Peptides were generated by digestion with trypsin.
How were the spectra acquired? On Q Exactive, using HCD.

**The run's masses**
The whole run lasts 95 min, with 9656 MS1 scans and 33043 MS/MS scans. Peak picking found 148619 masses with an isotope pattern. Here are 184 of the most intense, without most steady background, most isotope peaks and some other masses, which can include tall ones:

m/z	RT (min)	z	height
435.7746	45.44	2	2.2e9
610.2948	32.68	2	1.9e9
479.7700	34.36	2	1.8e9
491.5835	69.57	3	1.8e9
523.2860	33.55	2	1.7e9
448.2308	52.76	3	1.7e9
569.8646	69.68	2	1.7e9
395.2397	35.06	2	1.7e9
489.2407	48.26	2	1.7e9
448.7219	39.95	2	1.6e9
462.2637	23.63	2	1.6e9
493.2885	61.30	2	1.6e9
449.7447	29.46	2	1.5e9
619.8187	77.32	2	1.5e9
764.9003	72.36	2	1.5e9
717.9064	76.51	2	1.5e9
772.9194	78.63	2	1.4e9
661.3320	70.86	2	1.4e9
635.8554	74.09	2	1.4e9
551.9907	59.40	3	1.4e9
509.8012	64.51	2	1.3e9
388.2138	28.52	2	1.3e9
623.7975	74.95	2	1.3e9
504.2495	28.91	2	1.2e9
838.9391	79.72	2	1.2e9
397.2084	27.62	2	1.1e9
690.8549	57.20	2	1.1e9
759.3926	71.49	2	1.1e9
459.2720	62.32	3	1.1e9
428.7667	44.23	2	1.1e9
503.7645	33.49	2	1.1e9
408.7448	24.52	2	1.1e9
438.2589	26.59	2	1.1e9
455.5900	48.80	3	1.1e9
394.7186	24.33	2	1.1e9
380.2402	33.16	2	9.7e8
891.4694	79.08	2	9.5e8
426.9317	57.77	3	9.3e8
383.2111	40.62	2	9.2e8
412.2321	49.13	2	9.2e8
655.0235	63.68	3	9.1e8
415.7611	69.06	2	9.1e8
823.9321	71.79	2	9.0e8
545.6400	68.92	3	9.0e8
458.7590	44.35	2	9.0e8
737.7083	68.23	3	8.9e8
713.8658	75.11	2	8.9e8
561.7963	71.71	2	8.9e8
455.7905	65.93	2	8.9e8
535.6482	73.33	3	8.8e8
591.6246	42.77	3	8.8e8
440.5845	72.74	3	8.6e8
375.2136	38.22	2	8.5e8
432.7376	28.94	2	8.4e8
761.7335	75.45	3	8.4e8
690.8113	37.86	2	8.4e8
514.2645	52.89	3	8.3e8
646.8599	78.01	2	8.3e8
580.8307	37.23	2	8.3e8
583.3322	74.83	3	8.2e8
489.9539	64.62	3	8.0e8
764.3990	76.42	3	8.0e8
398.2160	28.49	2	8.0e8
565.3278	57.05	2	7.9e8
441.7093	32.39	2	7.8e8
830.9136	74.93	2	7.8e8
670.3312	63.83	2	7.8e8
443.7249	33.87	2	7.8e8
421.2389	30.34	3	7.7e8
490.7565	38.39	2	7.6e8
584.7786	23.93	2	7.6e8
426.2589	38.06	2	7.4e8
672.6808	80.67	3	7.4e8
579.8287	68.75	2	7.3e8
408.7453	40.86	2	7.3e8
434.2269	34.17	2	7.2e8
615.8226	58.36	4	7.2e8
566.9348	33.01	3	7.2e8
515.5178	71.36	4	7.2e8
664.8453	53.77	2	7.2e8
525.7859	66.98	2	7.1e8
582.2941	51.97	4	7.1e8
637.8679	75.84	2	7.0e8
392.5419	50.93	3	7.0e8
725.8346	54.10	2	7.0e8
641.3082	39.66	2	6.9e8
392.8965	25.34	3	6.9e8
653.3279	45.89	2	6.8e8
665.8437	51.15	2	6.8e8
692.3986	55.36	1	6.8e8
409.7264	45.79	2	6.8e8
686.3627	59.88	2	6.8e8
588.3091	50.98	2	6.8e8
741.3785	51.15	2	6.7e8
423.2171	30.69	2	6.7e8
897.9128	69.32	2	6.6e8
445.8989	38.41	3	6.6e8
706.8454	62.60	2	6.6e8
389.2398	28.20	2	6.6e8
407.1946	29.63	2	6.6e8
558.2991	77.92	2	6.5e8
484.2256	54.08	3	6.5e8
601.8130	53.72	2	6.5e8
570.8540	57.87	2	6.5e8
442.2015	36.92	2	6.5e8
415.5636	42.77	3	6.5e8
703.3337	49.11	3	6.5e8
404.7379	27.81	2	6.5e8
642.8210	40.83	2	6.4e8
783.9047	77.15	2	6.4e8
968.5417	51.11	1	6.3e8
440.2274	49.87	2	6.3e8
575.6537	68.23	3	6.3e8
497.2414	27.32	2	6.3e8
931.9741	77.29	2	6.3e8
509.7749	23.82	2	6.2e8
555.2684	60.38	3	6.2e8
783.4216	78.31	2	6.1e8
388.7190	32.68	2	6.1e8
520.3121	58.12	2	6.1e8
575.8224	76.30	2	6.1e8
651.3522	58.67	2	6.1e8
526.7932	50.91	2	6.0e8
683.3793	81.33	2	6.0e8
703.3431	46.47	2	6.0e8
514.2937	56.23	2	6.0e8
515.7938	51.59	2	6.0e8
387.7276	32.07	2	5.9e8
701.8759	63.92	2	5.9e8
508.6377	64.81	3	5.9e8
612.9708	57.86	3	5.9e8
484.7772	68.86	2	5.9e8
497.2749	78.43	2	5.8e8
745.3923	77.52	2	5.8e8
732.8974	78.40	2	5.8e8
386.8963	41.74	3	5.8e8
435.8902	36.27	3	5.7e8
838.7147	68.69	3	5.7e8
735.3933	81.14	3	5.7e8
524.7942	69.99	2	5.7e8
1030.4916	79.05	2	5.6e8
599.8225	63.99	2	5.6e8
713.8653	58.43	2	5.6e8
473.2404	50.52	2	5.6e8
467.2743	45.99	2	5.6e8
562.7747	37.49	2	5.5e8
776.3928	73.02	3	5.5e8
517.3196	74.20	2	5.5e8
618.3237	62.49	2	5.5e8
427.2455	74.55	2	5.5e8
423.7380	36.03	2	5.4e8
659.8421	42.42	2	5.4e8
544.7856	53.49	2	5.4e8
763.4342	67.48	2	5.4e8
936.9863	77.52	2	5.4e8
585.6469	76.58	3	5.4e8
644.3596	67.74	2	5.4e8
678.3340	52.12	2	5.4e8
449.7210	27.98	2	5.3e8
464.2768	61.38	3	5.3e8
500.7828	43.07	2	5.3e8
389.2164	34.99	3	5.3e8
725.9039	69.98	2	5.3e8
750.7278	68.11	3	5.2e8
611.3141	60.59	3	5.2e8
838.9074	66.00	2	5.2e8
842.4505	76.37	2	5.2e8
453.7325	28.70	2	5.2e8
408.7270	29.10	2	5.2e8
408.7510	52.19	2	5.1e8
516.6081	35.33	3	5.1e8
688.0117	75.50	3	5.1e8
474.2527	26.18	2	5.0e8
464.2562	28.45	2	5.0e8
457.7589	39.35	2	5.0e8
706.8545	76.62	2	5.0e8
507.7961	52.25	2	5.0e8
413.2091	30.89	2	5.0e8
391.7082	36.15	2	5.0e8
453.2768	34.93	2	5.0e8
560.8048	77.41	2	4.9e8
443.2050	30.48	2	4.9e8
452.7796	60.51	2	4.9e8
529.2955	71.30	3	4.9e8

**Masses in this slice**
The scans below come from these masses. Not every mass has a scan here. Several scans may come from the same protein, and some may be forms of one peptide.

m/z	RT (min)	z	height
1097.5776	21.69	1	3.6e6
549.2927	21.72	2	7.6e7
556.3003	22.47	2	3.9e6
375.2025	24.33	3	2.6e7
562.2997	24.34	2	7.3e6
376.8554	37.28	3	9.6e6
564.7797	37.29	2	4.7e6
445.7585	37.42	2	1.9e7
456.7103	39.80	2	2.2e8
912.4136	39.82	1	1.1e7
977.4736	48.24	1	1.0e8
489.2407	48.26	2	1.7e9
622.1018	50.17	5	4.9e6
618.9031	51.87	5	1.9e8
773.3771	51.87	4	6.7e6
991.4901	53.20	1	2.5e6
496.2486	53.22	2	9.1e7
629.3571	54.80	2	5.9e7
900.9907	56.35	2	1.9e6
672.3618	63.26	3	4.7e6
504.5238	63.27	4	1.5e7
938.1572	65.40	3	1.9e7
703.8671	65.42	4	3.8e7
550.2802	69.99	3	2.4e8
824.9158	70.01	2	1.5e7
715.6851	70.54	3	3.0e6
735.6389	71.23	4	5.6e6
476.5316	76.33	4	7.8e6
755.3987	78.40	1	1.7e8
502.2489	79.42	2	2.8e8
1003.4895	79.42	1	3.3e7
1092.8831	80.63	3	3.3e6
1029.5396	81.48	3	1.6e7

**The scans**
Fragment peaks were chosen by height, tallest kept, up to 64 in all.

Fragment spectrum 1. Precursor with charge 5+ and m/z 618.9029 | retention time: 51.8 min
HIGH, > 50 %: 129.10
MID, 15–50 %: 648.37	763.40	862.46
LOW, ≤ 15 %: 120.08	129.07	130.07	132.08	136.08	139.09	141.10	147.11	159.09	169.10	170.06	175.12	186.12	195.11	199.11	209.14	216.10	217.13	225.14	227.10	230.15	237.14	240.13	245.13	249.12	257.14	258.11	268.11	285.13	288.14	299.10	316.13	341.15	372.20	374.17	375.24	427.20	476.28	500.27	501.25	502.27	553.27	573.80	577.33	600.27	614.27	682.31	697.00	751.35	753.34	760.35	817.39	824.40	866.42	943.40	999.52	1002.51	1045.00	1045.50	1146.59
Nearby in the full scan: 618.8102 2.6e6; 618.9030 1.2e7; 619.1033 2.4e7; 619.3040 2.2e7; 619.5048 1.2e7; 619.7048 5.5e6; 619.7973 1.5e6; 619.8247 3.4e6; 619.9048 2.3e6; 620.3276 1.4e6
Interpreted peaks:
ion	m/z
y(1)	175.12
y(3)	375.24
y(4)	476.28
y(5)	577.33
y(6)	648.37
y(7)	763.40
y(8)	862.46
y(9)	999.52
y(9)^2	500.27
y(10)	1146.59
y(10)^2	573.80
y(13)^2	760.35
y(14)^2	824.40
y(18)^2	1045.00
y(18)^3	697.00
b(2)	186.12
b(3)	372.20
b(4)	501.25
b(8)	1002.51
y(13)-18^2	751.35
b(2)-17	169.10
int(EP-28)	199.11
int(HV-28)	209.14
int(PF-28)	217.13
int(EP)	227.10
int(TK)	230.15
int(HV)	237.14
int(PF)	245.13
int(FH-28)	257.14
int(FH)	285.13
int(WE-28)	288.14
int(WE)	316.13
int(PEN)	341.15
int(PFE)	374.17
int(EKPF)	502.27
int(PFEPE)	600.27
immonium F	120.08
immonium W	159.09
y(18)^2+i	1045.50
Candidate: GKWEKPFEPENTKEEDFHVDATTTVR
Match probability: 99%

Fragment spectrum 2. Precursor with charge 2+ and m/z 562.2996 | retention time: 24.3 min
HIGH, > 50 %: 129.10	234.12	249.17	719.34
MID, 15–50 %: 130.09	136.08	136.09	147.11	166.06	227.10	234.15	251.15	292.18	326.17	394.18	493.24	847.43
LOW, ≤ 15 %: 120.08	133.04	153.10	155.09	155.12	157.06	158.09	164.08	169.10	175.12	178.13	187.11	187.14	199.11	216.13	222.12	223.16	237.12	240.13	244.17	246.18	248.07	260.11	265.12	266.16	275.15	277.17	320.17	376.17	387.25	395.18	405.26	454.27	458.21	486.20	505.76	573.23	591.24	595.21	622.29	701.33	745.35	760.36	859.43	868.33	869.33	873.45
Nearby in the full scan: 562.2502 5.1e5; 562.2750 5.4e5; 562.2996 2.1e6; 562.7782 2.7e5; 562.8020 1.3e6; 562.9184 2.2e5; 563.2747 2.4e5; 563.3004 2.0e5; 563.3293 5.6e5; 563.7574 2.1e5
Interpreted peaks: nothing assigned
Candidate: none found

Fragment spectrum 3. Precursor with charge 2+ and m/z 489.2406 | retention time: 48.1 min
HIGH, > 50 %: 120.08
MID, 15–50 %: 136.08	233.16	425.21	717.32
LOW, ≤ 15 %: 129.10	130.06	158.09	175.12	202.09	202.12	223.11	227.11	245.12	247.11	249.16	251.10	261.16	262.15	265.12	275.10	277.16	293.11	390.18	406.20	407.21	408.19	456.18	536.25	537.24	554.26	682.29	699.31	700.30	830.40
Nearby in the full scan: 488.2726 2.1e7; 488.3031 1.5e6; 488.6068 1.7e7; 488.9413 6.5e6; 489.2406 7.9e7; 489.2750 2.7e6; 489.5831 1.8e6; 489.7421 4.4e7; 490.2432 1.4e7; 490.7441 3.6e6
Interpreted peaks:
ion	m/z
y(1)	175.12
y(2)	262.15
y(3)	425.21
y(4)	554.26
y(5)	717.32
y(6)	830.40
b(2)	261.16
y(1)-17	158.09
y(2)-17	245.12
y(3)-18	407.21
y(3)-17	408.19
y(4)-18	536.25
y(5)-18	699.31
y(5)-17	700.30
a(2)	233.16
int(YS-28)	223.11
int(LY-28)	249.16
int(YS)	251.10
int(YE-28)	265.12
int(YE-18)	275.10
int(LY)	277.16
int(YE)	293.11
int(LYE)	406.20
int(YEY)	456.18
immonium F	120.08
immonium Y	136.08
Candidate: FLYEYSR
Match probability: 99%

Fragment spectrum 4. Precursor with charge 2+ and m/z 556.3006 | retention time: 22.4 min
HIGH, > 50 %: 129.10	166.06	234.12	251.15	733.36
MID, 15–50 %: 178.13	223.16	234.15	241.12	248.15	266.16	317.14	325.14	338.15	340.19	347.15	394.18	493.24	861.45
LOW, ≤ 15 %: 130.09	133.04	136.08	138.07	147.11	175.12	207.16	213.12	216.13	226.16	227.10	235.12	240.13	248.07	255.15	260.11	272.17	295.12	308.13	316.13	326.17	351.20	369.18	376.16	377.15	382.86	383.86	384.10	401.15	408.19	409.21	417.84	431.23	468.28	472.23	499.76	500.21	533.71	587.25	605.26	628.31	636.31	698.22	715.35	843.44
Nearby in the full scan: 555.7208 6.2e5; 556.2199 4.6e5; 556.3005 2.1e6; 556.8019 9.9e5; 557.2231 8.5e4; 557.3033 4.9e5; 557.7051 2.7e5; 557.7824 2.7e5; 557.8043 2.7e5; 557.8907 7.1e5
Interpreted peaks:
ion	m/z
y(1)	147.11
y(2)	234.15
y(3)	394.18
y(4)	493.24
y(5)	636.31
y(6)	733.36
y(7)	861.45
y(7)^2	431.23
y(8)^2	499.76
b(2)	251.15
y(1)-18	129.10
y(1)-17	130.09
y(2)-18	216.13
y(3)-18	376.16
y(3)-17	377.15
y(6)-18	715.35
y(7)-18	843.44
b(6)-17^2	351.20
a(2)	223.16
int(PE[+14.0157]V)	340.19
int(KPE[+14.0157]V)	468.28
int(PE[+14.0157]VC[+57.0215]S)	587.25
immonium C(cam)	133.04
Candidate: IHKPE[+14.0157]VC[+57.0215]SK
Match probability: 90%

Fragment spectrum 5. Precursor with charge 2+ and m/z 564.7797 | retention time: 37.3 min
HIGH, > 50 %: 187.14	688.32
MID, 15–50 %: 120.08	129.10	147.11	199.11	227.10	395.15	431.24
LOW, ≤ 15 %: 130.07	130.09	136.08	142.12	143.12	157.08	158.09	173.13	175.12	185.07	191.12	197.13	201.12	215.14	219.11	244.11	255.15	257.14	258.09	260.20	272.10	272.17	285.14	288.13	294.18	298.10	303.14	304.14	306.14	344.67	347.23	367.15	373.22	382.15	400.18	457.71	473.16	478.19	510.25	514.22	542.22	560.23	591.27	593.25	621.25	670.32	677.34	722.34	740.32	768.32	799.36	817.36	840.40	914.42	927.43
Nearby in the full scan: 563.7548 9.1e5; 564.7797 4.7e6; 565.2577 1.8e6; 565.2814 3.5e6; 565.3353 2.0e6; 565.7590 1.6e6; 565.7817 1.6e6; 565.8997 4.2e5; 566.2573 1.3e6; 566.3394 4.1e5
Interpreted peaks:
ion	m/z
y(1)	147.11
y(2)	294.18
y(3)	431.24
y(4)	591.27
y(5)	688.32
y(5)^2	344.67
y(6)	817.36
y(7)	914.42
y(7)^2	457.71
b(2)	215.14
y(1)-18	129.10
y(1)-17	130.09
y(6)-18	799.36
y(6)-18^2	400.18
b(2)-18	197.13
a(2)	187.14
int(PE-28)	199.11
int(PE)	227.10
int(HF-28)	257.14
int(PC[+57.0215])	258.09
int(HF)	285.14
int(C[+57.0215]H)	298.10
int(PC[+57.0215]H)	395.15
int(PC[+57.0215]HF)	542.22
int(PEPC[+57.0215]H)	621.25
int(PEPC[+57.0215]HF)	768.32
immonium F	120.08
Candidate: TLPEPC[+57.0215]HFK
Match probability: 99%

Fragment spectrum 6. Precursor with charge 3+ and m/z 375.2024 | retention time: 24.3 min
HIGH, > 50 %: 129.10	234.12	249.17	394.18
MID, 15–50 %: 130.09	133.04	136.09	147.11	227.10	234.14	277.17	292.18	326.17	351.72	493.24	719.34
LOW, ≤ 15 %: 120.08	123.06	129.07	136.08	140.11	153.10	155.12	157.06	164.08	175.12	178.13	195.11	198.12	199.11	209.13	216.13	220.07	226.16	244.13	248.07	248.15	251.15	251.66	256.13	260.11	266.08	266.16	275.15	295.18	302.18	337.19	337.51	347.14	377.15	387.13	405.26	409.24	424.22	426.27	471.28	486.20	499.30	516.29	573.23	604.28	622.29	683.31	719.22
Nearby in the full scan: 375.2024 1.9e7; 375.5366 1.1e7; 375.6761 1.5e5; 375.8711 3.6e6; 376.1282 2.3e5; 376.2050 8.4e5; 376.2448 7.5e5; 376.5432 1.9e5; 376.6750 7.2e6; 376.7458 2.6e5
Compared with scan 4, the neutral mass is about 12.00 Da heavier. The peaks in common include that scan's y(1), y(2), y(3) and y(4).
Interpreted peaks:
ion	m/z
y(1)	147.11
y(2)	234.14
y(3)	394.18
y(4)	493.24
y(5)	622.29
y(6)	719.34
y(7)^2	424.22
b(1)	140.11
b(2)	277.17
b(3)	405.26
b(4)^2	251.66
y(1)-18	129.10
y(1)-17	130.09
y(2)-18	216.13
y(3)-17	377.15
y(5)-18	604.28
a(2)	249.17
int(PE-28)	199.11
int(C[+57.0215]S-28)	220.07
int(KP)	226.16
int(PE)	227.10
int(C[+57.0215]S)	248.07
int(VC[+57.0215])	260.11
int(HK)	266.16
int(PEV)	326.17
int(VC[+57.0215]S)	347.14
int(PEVC[+57.0215])	486.20
int(PEVC[+57.0215]S)	573.23
immonium C(cam)	133.04
Candidate: [+26.0157]-IHKPEVC[+57.0215]SK
Match probability: 85%

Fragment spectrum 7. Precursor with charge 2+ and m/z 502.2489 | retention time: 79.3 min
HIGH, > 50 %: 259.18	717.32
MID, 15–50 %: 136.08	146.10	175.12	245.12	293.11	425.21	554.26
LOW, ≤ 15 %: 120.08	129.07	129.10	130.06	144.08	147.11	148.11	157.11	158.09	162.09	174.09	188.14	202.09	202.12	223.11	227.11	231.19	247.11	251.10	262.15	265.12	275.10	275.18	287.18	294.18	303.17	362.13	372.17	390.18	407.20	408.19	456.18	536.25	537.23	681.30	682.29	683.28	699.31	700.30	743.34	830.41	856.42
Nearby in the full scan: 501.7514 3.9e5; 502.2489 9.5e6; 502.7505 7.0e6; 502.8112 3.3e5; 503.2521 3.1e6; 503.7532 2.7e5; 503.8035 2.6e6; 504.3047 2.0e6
Compared with scan 3, this peptide measures about 26.02 Da heavier. Shared peaks include scan 3's y(1), y(2), y(3), y(4), y(5) and y(6). Moved by the same mass: that scan's b(2) to 287.18.
Interpreted peaks:
ion	m/z
y(1)	175.12
y(2)	262.15
y(3)	425.21
y(4)	554.26
y(5)	717.32
y(6)	830.41
b(1)	174.09
b(2)	287.18
y(1)-18	157.11
y(1)-17	158.09
y(2)-17	245.12
y(3)-18	407.20
y(3)-17	408.19
y(4)-18	536.25
y(4)-17	537.23
y(5)-18	699.31
y(5)-17	700.30
a(1)	146.10
a(2)	259.18
int(YS-28)	223.11
int(YS)	251.10
int(YE-28)	265.12
int(YE-18)	275.10
int(YE)	293.11
int(YEY)	456.18
immonium F	120.08
immonium Y	136.08
Candidate: [+26.0157]-FLYEYSR
Match probability: 90%

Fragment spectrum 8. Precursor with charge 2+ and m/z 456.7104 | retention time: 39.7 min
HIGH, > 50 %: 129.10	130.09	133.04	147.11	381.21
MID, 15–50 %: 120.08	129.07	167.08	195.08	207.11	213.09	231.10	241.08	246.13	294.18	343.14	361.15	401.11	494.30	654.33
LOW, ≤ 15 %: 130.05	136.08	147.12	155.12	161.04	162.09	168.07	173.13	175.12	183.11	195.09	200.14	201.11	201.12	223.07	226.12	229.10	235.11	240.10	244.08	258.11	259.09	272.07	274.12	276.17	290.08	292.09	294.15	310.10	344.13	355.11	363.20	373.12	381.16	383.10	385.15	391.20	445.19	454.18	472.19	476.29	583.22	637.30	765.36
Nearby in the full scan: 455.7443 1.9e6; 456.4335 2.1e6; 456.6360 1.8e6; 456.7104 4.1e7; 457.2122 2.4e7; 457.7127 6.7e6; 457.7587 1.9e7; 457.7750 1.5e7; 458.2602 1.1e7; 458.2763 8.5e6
Interpreted peaks:
ion	m/z
y(1)	147.11
y(2)	294.18
y(3)	381.21
y(4)	494.30
y(5)	654.33
b(2)	259.09
y(1)-18	129.10
y(1)-17	130.09
y(2)-18	276.17
y(3)-18	363.20
y(4)-18	476.29
y(5)-17	637.30
y(6)-18	765.36
b(2)-18	241.08
b(3)-18	401.11
a(2)	231.10
int(LS-28)	173.13
int(LS-18)	183.11
int(LS)	201.12
int(SF-28)	207.11
int(SF)	235.11
int(C[+57.0215]L-28)	246.13
int(EC[+57.0215]-18)	272.07
int(C[+57.0215]L)	274.12
int(EC[+57.0215])	290.08
int(C[+57.0215]LS-18)	343.14
int(C[+57.0215]LS)	361.15
immonium F	120.08
immonium C(cam)	133.04
Candidate: EEC[+57.0215]LSFK
Match probability: 99%

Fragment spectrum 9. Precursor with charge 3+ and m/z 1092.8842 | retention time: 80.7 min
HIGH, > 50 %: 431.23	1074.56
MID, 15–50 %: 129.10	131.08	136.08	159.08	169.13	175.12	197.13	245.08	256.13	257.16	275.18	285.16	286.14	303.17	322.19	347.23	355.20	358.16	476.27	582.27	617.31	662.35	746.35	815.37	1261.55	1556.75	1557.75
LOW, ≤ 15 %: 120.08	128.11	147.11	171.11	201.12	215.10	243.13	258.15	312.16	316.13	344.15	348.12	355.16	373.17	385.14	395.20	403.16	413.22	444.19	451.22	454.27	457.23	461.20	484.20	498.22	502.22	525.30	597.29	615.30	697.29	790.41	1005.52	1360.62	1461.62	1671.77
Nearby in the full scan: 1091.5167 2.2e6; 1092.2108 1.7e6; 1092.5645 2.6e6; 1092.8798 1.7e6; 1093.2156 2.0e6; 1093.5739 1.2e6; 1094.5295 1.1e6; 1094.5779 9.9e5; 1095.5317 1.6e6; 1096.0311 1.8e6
Interpreted peaks:
ion	m/z
y(1)	175.12
y(2)	322.19
y(4)	582.27
y(5)	697.29
y(10)	1261.55
y(11)	1360.62
y(13)	1556.75
y(14)	1671.77
b(2)	159.08
b(3)	258.15
b(4)	373.17
b(5)	502.22
b(6)	615.30
b(4)-18	355.16
b(5)-18	484.20
b(6)-18	597.29
a(2)	131.08
int(AVD)	286.14
int(DPV)	312.16
int(VDE)	344.15
int(DEL)	358.16
int(LKDP)	454.27
int(VDEL)	457.23
immonium F	120.08
immonium Y	136.08
y(13)+i	1557.75
Candidate: SAVDELVGIDYSLLKDPVVSNSYLDMEFR picked at isotope +2
Match probability: 99%

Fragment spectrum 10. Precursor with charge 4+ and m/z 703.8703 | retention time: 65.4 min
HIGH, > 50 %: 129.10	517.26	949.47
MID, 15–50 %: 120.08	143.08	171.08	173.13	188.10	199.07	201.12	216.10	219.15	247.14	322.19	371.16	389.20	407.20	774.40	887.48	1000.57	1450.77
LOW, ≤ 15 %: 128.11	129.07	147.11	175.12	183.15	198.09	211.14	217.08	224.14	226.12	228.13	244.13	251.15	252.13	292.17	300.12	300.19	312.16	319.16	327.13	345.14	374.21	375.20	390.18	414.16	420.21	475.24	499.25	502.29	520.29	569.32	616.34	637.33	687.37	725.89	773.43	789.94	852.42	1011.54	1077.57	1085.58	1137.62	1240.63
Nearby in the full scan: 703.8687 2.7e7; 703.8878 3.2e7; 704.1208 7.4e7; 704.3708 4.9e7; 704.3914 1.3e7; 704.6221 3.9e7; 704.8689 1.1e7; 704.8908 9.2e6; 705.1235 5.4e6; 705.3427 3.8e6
Interpreted peaks:
ion	m/z
y(1)	175.12
y(2)	322.19
y(3)^2	226.12
y(5)	637.33
y(7)	852.42
y(8)	949.47
y(8)^2	475.24
y(9)	1077.57
y(10)	1240.63
y(12)	1450.77
y(12)^2	725.89
y(13)^2	789.94
y(17)^2	1011.54
b(2)	216.10
b(3)	345.14
b(2)-18	198.09
b(2)-17	199.07
b(3)-18	327.13
b(4)-18	414.16
a(2)	188.10
int(SIV)	300.19
int(PIY)	374.21
int(FVQ)	375.20
int(PSQSV)	499.25
immonium F	120.08
Candidate: NTESIVFVQTDKPIYKPSQSVEFR
Match probability: 99%

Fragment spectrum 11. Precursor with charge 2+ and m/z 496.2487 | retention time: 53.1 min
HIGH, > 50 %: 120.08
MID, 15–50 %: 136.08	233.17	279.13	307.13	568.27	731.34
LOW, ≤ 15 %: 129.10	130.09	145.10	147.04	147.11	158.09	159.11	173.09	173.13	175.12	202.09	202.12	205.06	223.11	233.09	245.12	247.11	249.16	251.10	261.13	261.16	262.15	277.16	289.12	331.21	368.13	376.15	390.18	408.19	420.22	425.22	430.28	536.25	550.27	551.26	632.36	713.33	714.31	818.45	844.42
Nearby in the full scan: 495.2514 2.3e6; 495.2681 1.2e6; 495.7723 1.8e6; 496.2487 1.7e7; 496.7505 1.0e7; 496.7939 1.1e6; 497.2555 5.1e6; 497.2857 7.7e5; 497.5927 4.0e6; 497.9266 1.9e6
Relative to scan 3, this peptide measures about 14.02 Da heavier. Recurring here: scan 3's b(2), y(1), y(2) and y(3). Shifted by that mass: that scan's y(4) to 568.27, y(5) to 731.34, y(6) to 844.42.
Interpreted peaks:
ion	m/z
y(1)	175.12
y(2)	262.15
y(3)	425.22
y(4)	568.27
y(5)	731.34
y(6)	844.42
b(2)	261.16
y(1)-17	158.09
y(2)-17	245.12
y(3)-17	408.19
y(4)-18	550.27
y(5)-18	713.33
y(5)-17	714.31
a(2)	233.17
int(YS-28)	223.11
int(YS-18)	233.09
int(LY-28)	249.16
int(YS)	251.10
int(LY)	277.16
int(YE[+14.0157]-28)	279.13
int(YE[+14.0157]-18)	289.12
int(YE[+14.0157])	307.13
int(LYE[+14.0157])	420.22
immonium F	120.08
immonium Y	136.08
Candidate: FLYE[+14.0157]YSR
Match probability: 90%

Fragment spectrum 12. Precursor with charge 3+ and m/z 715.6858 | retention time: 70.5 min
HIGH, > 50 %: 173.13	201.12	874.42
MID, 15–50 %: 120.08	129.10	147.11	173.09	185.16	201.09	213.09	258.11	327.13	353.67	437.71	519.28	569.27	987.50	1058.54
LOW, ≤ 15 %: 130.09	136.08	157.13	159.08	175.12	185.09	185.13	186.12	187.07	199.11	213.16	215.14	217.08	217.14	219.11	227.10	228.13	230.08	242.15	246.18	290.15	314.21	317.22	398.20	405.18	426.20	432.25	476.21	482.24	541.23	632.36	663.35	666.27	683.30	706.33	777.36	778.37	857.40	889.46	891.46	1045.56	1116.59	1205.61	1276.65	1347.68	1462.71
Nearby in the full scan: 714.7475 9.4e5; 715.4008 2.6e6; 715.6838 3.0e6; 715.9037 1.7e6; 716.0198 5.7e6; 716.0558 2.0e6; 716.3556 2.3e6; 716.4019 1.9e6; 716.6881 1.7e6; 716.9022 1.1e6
Interpreted peaks:
ion	m/z
y(1)	175.12
y(4)	482.24
y(5)	569.27
y(6)	706.33
y(6)^2	353.67
y(7)	777.36
y(8)	874.42
y(8)^2	437.71
y(9)	987.50
y(10)	1058.54
y(11)	1205.61
y(12)	1276.65
y(13)	1347.68
y(14)	1462.71
y(8)-17	857.40
int(DAA)	258.11
int(AAF)	290.15
int(PDN)	327.13
int(DAAF)	405.18
int(PDNV)	426.20
int(PDNVD)	541.23
immonium F	120.08
immonium Y	136.08
Candidate: SGIPDNVDAAFALPAHSYSGR
Match probability: 98%

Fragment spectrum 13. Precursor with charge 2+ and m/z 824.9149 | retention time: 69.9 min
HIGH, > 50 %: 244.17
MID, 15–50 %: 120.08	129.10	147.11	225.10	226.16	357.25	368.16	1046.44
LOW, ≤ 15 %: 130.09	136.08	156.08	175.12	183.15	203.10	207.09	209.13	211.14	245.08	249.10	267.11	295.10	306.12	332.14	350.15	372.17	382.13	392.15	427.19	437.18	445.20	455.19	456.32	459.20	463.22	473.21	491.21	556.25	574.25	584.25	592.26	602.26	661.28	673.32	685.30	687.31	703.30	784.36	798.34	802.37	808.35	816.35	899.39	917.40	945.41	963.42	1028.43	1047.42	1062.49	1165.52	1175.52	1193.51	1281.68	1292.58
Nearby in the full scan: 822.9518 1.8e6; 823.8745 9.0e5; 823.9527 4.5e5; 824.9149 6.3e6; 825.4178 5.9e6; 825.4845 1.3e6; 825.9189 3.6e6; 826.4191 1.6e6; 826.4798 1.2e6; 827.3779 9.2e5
Interpreted peaks:
ion	m/z
y(1)	147.11
y(2)	244.17
y(3)	357.25
y(4)	456.32
y(11)	1281.68
b(3)	368.16
b(4)	455.19
b(5)	602.26
b(6)	703.30
b(7)	802.37
b(8)	917.40
b(8)^2	459.20
b(9)	1046.44
b(10)	1193.51
b(11)	1292.58
y(1)-18	129.10
y(1)-17	130.09
y(2)-18	226.16
b(3)-18	350.15
b(4)-18	437.18
b(5)-18	584.25
b(6)-18	685.30
b(7)-18	784.36
b(8)-18	899.39
b(9)-18	1028.43
a(2)	203.10
a(4)	427.19
a(10)	1165.52
int(LP-28)	183.15
int(HS-18)	207.09
int(LP)	211.14
int(HS)	225.10
int(DE)	245.08
int(EH-18)	249.10
int(EH)	267.11
int(HSF)	372.17
int(DEF)	392.15
int(FTVD)	463.22
int(VDEF)	491.21
immonium F	120.08
Candidate: TEHSFTVDEFVLPK
Match probability: 99%

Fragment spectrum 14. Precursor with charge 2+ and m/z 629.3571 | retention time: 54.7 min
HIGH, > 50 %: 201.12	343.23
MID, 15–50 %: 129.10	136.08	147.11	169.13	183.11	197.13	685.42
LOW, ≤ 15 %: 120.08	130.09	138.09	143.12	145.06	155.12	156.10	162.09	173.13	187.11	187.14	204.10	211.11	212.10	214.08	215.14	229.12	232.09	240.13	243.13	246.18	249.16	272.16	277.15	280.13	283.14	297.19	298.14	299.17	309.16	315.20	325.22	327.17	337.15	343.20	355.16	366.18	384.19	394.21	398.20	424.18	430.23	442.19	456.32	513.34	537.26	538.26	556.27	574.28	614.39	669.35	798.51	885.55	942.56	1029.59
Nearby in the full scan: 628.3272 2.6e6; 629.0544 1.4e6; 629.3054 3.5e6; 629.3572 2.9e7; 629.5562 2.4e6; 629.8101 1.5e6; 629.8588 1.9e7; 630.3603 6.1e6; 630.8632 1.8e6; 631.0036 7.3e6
Interpreted peaks:
ion	m/z
y(1)	147.11
y(2)	246.18
y(3)	343.23
y(4)	456.32
y(5)	513.34
y(6)	614.39
y(7)	685.42
y(8)	798.51
y(9)	885.55
y(10)	942.56
y(11)	1029.59
b(2)	229.12
y(1)-18	129.10
y(1)-17	130.09
y(3)-18	325.22
b(2)-18	211.11
b(3)-18	298.14
b(4)-18	355.16
b(5)-18	442.19
a(2)	201.12
int(SG)	145.06
int(PV-28)	169.13
int(VS)	187.11
int(PV)	197.13
int(SGS-18)	214.08
int(SGS)	232.09
int(SLA)	272.16
Candidate: EVSGSLATGIPVK
Match probability: 99%

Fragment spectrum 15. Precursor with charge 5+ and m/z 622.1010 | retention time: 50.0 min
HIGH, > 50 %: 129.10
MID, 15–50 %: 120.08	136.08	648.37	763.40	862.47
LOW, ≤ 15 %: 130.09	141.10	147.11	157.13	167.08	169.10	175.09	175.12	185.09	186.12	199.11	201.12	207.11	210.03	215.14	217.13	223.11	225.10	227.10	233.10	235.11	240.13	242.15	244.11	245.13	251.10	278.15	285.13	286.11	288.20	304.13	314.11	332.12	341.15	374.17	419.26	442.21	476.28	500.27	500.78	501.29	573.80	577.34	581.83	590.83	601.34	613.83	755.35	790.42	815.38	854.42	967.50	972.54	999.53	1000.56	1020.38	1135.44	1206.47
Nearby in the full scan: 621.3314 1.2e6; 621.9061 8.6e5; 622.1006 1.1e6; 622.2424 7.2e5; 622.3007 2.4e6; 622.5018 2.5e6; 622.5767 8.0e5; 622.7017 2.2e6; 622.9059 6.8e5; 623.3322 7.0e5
Interpreted peaks:
ion	m/z
y(1)	175.12
y(4)	476.28
y(5)	577.34
y(6)	648.37
y(7)	763.40
y(8)	862.47
y(9)	999.53
y(9)^2	500.27
y(10)^2	573.80
b(2)	186.12
b(2)-17	169.10
int(PEN)	341.15
int(PFE)	374.17
immonium F	120.08
Candidate: GKW[+15.9949]EKPFEPENTKEEDFHVDATTTVR
Match probability: 30%

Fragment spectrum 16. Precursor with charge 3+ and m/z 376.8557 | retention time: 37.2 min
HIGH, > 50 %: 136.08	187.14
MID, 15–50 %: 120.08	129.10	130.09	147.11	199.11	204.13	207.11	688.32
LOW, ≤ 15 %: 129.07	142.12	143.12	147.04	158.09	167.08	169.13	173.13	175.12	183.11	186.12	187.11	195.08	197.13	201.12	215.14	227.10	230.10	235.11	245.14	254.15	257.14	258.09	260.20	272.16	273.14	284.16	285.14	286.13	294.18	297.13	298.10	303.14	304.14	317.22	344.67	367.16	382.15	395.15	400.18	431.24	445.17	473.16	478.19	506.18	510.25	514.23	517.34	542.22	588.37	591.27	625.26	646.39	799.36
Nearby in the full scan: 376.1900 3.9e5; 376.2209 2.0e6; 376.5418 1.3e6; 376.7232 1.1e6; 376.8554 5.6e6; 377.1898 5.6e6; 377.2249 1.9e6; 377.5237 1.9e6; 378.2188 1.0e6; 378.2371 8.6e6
Same neutral mass as scan 5, in a different charge state and at about the same time. Recurring here: scan 5's b(2), y(1), y(2), y(3), y(4), y(5) and y(5)^2.
Interpreted peaks:
ion	m/z
y(1)	147.11
y(2)	294.18
y(3)	431.24
y(4)	591.27
y(5)	688.32
y(5)^2	344.67
b(2)	215.14
y(1)-18	129.10
y(1)-17	130.09
y(6)-18	799.36
y(6)-18^2	400.18
b(2)-18	197.13
a(2)	187.14
int(PC[+57.0215]H)	395.15
int(C[+57.0215]HF)	445.17
int(PC[+57.0215]HF)	542.22
immonium F	120.08
Candidate: TLPEPC[+57.0215]HFK
Match probability: 99%

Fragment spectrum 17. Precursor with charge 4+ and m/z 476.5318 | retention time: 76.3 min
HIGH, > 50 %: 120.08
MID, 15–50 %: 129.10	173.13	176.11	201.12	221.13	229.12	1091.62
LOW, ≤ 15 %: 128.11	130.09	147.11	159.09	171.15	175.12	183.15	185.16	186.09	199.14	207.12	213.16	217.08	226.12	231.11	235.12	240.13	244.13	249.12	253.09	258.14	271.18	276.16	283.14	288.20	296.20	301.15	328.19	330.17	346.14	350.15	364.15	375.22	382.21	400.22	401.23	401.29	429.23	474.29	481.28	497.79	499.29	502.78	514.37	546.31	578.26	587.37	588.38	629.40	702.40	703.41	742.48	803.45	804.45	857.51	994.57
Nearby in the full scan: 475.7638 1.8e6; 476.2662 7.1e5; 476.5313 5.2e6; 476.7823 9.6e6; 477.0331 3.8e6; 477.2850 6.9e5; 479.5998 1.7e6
Interpreted peaks:
ion	m/z
y(1)	175.12
y(2)	288.20
y(3)	401.29
y(4)	514.37
y(5)	629.40
y(6)	742.48
y(7)	857.51
y(8)	994.57
y(8)^2	497.79
y(9)	1091.62
y(9)^2	546.31
b(2)	201.12
y(2)-17	271.18
b(3)-18	296.20
a(2)	173.13
int(GDK)	301.15
int(PHD)	350.15
int(VGDK)	400.22
int(PHDLD)	578.26
Candidate: LSLVGDKVPHDLDILLR
Match probability: 99%

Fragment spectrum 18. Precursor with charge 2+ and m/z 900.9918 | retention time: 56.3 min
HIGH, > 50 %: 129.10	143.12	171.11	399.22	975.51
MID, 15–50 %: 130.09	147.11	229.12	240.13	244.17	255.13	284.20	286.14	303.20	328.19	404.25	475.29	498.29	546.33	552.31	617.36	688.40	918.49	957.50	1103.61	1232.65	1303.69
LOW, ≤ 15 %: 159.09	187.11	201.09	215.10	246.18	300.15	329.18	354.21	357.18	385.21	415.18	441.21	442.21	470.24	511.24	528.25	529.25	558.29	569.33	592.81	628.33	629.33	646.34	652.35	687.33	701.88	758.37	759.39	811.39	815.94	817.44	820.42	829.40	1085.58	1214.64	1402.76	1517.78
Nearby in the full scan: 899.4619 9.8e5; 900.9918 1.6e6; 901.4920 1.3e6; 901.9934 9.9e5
Interpreted peaks:
ion	m/z
y(1)	147.11
y(2)	246.18
y(3)	303.20
y(4)	404.25
y(5)	475.29
y(6)	546.33
y(7)	617.36
y(8)	688.40
y(9)	817.44
y(10)	918.49
y(11)	975.51
y(12)	1103.61
y(12)^2	552.31
y(13)	1232.65
y(14)	1303.69
y(14)^2	652.35
y(15)	1402.76
y(15)^2	701.88
y(16)	1517.78
y(16)^2	759.39
y(17)^2	815.94
b(2)	171.11
b(3)	284.20
b(4)	399.22
b(5)	498.29
b(6)	569.33
b(12)^2	592.81
b(13)^2	628.33
y(1)-18	129.10
y(1)-17	130.09
y(11)-18	957.50
y(13)-18	1214.64
a(2)	143.12
int(DV-28)	187.11
int(AE)	201.09
int(DV)	215.10
int(LD)	229.12
int(DVA)	286.14
int(VAE)	300.15
int(VLD)	328.19
int(AEK)	329.18
int(DVAE)	415.18
Candidate: AVLDVAEKGTEAAAATGVK
Match probability: 75%

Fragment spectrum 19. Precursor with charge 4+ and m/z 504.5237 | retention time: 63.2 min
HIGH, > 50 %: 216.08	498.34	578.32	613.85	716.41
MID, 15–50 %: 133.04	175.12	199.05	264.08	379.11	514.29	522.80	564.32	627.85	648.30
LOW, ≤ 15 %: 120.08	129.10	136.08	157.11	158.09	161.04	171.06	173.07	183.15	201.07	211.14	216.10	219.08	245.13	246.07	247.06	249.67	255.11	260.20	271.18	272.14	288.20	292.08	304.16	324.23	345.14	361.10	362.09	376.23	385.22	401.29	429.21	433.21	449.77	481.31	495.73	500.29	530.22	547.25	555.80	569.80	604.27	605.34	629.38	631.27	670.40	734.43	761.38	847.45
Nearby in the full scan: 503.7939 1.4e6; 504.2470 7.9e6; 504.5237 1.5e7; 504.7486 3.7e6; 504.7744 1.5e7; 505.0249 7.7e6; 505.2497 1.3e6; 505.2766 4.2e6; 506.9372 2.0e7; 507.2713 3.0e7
Interpreted peaks:
ion	m/z
y(1)	175.12
y(2)	304.16
y(3)	433.21
y(4)	547.25
y(5)	648.30
y(6)	761.38
b(2)	272.14
b(3)	385.22
b(6)^2	376.23
b(7)^2	449.77
b(8)^2	514.29
b(9)^2	578.32
b(10)^2	627.85
y(1)-18	157.11
y(1)-17	158.09
y(4)-17	530.22
y(5)-17	631.27
b(2)-17	255.11
b(6)-17	734.43
b(9)-17^2	569.80
b(14)-18^2	847.45
int(LPI)	324.23
int(TNE)	345.14
immonium F	120.08
Candidate: RDLPIRFEQVITNEER
Match probability: 99%

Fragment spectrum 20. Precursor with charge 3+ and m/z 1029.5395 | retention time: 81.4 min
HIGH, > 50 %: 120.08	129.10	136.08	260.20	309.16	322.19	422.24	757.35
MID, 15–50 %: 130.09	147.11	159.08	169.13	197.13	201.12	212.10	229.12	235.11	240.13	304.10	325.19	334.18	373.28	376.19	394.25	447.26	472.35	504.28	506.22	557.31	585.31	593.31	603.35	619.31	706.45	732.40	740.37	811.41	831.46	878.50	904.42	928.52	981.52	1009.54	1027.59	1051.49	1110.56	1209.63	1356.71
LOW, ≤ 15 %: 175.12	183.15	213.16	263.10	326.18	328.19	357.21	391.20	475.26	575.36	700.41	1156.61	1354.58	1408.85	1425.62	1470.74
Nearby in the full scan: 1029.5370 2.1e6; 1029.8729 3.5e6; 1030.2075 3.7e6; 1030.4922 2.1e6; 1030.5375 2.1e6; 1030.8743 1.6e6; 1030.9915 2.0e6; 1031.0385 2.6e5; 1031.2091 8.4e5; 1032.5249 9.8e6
Interpreted peaks:
ion	m/z
y(1)	147.11
y(2)	260.20
y(3)	373.28
y(4)	472.35
y(6)	706.45
y(8)	878.50
y(9)	1009.54
y(10)	1156.61
b(2)	229.12
b(3)	357.21
b(4)	504.28
b(5)	619.31
b(6)	732.40
b(7)	831.46
b(8)	928.52
b(9)	1027.59
b(26)^2	1470.74
y(1)-18	129.10
y(1)-17	130.09
y(24)-18^2	1356.71
a(2)	201.12
int(MGD)	304.10
int(PPN)	309.16
int(PNL)	325.19
int(DLV)	328.19
int(LYG)	334.18
int(FDL)	376.19
int(KFD)	391.20
int(PPNL)	422.24
int(AYVI)	447.26
int(FDLV)	475.26
int(PPNLY)	585.31
immonium F	120.08
immonium Y	136.08
Candidate: VEKFDLVPVPPNLYGDFFMGDAYVILK
Match probability: 99%

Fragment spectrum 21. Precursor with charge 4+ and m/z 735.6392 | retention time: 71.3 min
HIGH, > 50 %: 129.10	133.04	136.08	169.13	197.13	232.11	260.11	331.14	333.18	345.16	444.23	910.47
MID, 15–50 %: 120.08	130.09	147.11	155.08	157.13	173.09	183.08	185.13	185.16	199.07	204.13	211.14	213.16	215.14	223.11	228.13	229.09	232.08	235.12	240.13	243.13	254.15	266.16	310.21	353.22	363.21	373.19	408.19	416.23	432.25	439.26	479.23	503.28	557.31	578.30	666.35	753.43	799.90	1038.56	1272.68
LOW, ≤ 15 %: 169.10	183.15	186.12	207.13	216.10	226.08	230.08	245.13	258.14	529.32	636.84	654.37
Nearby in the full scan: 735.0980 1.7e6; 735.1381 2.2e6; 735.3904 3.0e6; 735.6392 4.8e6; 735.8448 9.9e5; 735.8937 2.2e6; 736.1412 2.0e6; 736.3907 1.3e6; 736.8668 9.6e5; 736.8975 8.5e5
Interpreted peaks:
ion	m/z
y(1)	147.11
y(3)	333.18
y(4)	432.25
y(5)	503.28
y(6)	666.35
y(8)	910.47
y(9)	1038.56
y(11)	1272.68
y(11)^2	636.84
b(2)	185.13
b(3)	345.16
b(4)	444.23
b(5)	557.31
b(7)	753.43
y(1)-18	129.10
y(1)-17	130.09
y(2)-18	258.14
y(14)-17^2	799.90
a(2)	157.13
a(4)	416.23
a(5)	529.32
int(AVG)	228.13
int(VLP)	310.21
int(AC[+57.0215]V)	331.14
int(PHK)	363.21
int(C[+57.0215]VL)	373.19
int(PFY)	408.19
int(PVLE)	439.26
int(PFYA)	479.23
int(PFYAV)	578.30
immonium F	120.08
immonium C(cam)	133.04
immonium Y	136.08
Candidate: IAC[+57.0215]VLPVLENNVQSQPHKPFYAVGEK picked at isotope +2
Match probability: 90%

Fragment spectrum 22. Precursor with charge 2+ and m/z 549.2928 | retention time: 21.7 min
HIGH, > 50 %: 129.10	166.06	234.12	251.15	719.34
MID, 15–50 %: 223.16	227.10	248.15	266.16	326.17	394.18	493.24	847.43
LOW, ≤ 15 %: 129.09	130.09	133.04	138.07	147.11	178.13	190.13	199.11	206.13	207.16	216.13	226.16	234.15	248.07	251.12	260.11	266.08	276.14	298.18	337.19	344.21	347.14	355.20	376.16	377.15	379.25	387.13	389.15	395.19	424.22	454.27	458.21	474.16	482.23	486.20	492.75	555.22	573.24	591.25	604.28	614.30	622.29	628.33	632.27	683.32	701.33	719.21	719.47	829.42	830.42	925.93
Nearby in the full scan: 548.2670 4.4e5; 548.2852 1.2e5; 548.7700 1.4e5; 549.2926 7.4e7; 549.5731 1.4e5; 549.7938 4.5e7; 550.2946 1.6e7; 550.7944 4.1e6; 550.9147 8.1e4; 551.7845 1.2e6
Compared with scan 4, the neutral mass is about 14.02 Da lighter. Recurring here: that scan's b(2), y(1), y(2), y(3) and y(4). Shifted by that mass, divided by the ion's charge: that scan's y(5) to 622.29, y(6) to 719.34, y(7) to 847.43, y(7)^2 to 424.22, y(8)^2 to 492.75.
Interpreted peaks:
ion	m/z
y(1)	147.11
y(2)	234.15
y(3)	394.18
y(4)	493.24
y(5)	622.29
y(6)	719.34
y(7)	847.43
y(7)^2	424.22
y(8)^2	492.75
b(2)	251.15
b(3)	379.25
y(1)-18	129.10
y(1)-17	130.09
y(2)-18	216.13
y(3)-18	376.16
y(3)-17	377.15
y(5)-18	604.28
y(6)-18	701.33
y(7)-18	829.42
a(2)	223.16
int(PE-28)	199.11
int(KP)	226.16
int(PE)	227.10
int(C[+57.0215]S)	248.07
int(VC[+57.0215])	260.11
int(HK)	266.16
int(PEV)	326.17
int(KPE-18)	337.19
int(VC[+57.0215]S)	347.14
int(KPE)	355.20
int(EVC[+57.0215])	389.15
int(KPEV)	454.27
int(PEVC[+57.0215])	486.20
int(PEVC[+57.0215]S)	573.24
immonium C(cam)	133.04
Candidate: IHKPEVC[+57.0215]SK
Match probability: 99%

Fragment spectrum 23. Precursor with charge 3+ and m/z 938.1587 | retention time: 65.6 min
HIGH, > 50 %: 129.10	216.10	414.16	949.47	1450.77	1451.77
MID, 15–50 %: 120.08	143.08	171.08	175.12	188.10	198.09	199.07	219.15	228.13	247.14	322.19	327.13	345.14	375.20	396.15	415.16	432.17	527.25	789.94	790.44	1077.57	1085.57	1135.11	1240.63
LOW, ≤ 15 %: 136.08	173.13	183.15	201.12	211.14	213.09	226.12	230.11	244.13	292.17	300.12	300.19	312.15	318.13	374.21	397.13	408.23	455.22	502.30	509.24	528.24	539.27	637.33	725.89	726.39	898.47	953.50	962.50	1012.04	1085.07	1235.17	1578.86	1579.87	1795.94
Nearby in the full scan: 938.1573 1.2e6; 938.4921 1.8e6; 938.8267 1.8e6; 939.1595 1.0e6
Same neutral mass as scan 10, at another charge and at about the same time. Shared peaks include that scan's y(3)^2, y(5), y(8), y(9), y(10), y(12), y(12)^2 and y(13)^2.
Interpreted peaks:
ion	m/z
y(1)	175.12
y(2)	322.19
y(3)^2	226.12
y(5)	637.33
y(8)	949.47
y(9)	1077.57
y(10)	1240.63
y(12)	1450.77
y(12)^2	725.89
y(13)	1578.86
y(13)^2	789.94
y(18)^2	1085.07
b(2)	216.10
b(3)	345.14
b(4)	432.17
y(16)-17^2	953.50
b(2)-18	198.09
b(2)-17	199.07
b(3)-18	327.13
b(4)-18	414.16
b(5)-18	527.25
a(2)	188.10
int(SI-28)	173.13
int(PI-28)	183.15
int(SI)	201.12
int(PI)	211.14
int(VF-28)	219.15
int(VQ)	228.13
int(QT)	230.11
int(DK)	244.13
int(VF)	247.14
int(YK)	292.17
int(TES-18)	300.12
int(SIV)	300.19
int(TES)	318.13
int(PIY)	374.21
int(FVQ)	375.20
int(KPIY)	502.30
immonium F	120.08
immonium Y	136.08
y(12)^2+i	726.39
y(13)^2+i	790.44
y(12)+i	1451.77
y(13)+i	1579.87
Candidate: NTESIVFVQTDKPIYKPSQSVEFR
Match probability: 99%

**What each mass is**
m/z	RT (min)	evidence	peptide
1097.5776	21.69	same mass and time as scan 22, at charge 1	IHKPEVC[+57.0215]SK
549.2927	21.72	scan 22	IHKPEVC[+57.0215]SK
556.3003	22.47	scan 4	IHKPE[+14.0157]VC[+57.0215]SK
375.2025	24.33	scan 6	[+26.0157]-IHKPEVC[+57.0215]SK
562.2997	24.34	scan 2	no label
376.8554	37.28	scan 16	TLPEPC[+57.0215]HFK
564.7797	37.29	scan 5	TLPEPC[+57.0215]HFK
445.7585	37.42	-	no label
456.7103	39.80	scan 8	EEC[+57.0215]LSFK
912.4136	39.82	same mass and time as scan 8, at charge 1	EEC[+57.0215]LSFK
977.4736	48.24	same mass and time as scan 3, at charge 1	FLYEYSR
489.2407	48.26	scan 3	FLYEYSR
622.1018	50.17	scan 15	GKW[+15.9949]EKPFEPENTKEEDFHVDATTTVR (only a guess)
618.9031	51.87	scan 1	GKWEKPFEPENTKEEDFHVDATTTVR
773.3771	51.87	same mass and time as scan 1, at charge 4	GKWEKPFEPENTKEEDFHVDATTTVR
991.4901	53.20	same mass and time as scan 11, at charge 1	FLYE[+14.0157]YSR
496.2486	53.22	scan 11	FLYE[+14.0157]YSR
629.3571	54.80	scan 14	EVSGSLATGIPVK
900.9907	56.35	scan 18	AVLDVAEKGTEAAAATGVK (uncertain)
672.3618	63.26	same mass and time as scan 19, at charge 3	RDLPIRFEQVITNEER
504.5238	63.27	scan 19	RDLPIRFEQVITNEER
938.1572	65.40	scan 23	NTESIVFVQTDKPIYKPSQSVEFR
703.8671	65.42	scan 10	NTESIVFVQTDKPIYKPSQSVEFR
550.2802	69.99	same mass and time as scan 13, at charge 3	TEHSFTVDEFVLPK
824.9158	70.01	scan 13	TEHSFTVDEFVLPK
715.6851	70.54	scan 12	SGIPDNVDAAFALPAHSYSGR
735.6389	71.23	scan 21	IAC[+57.0215]VLPVLENNVQSQPHKPFYAVGEK picked at isotope +2
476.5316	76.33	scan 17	LSLVGDKVPHDLDILLR
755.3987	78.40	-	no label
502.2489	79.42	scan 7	[+26.0157]-FLYEYSR
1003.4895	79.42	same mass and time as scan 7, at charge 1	[+26.0157]-FLYEYSR
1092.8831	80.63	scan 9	SAVDELVGIDYSLLKDPVVSNSYLDMEFR picked at isotope +2
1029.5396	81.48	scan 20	VEKFDLVPVPPNLYGDFFMGDAYVILK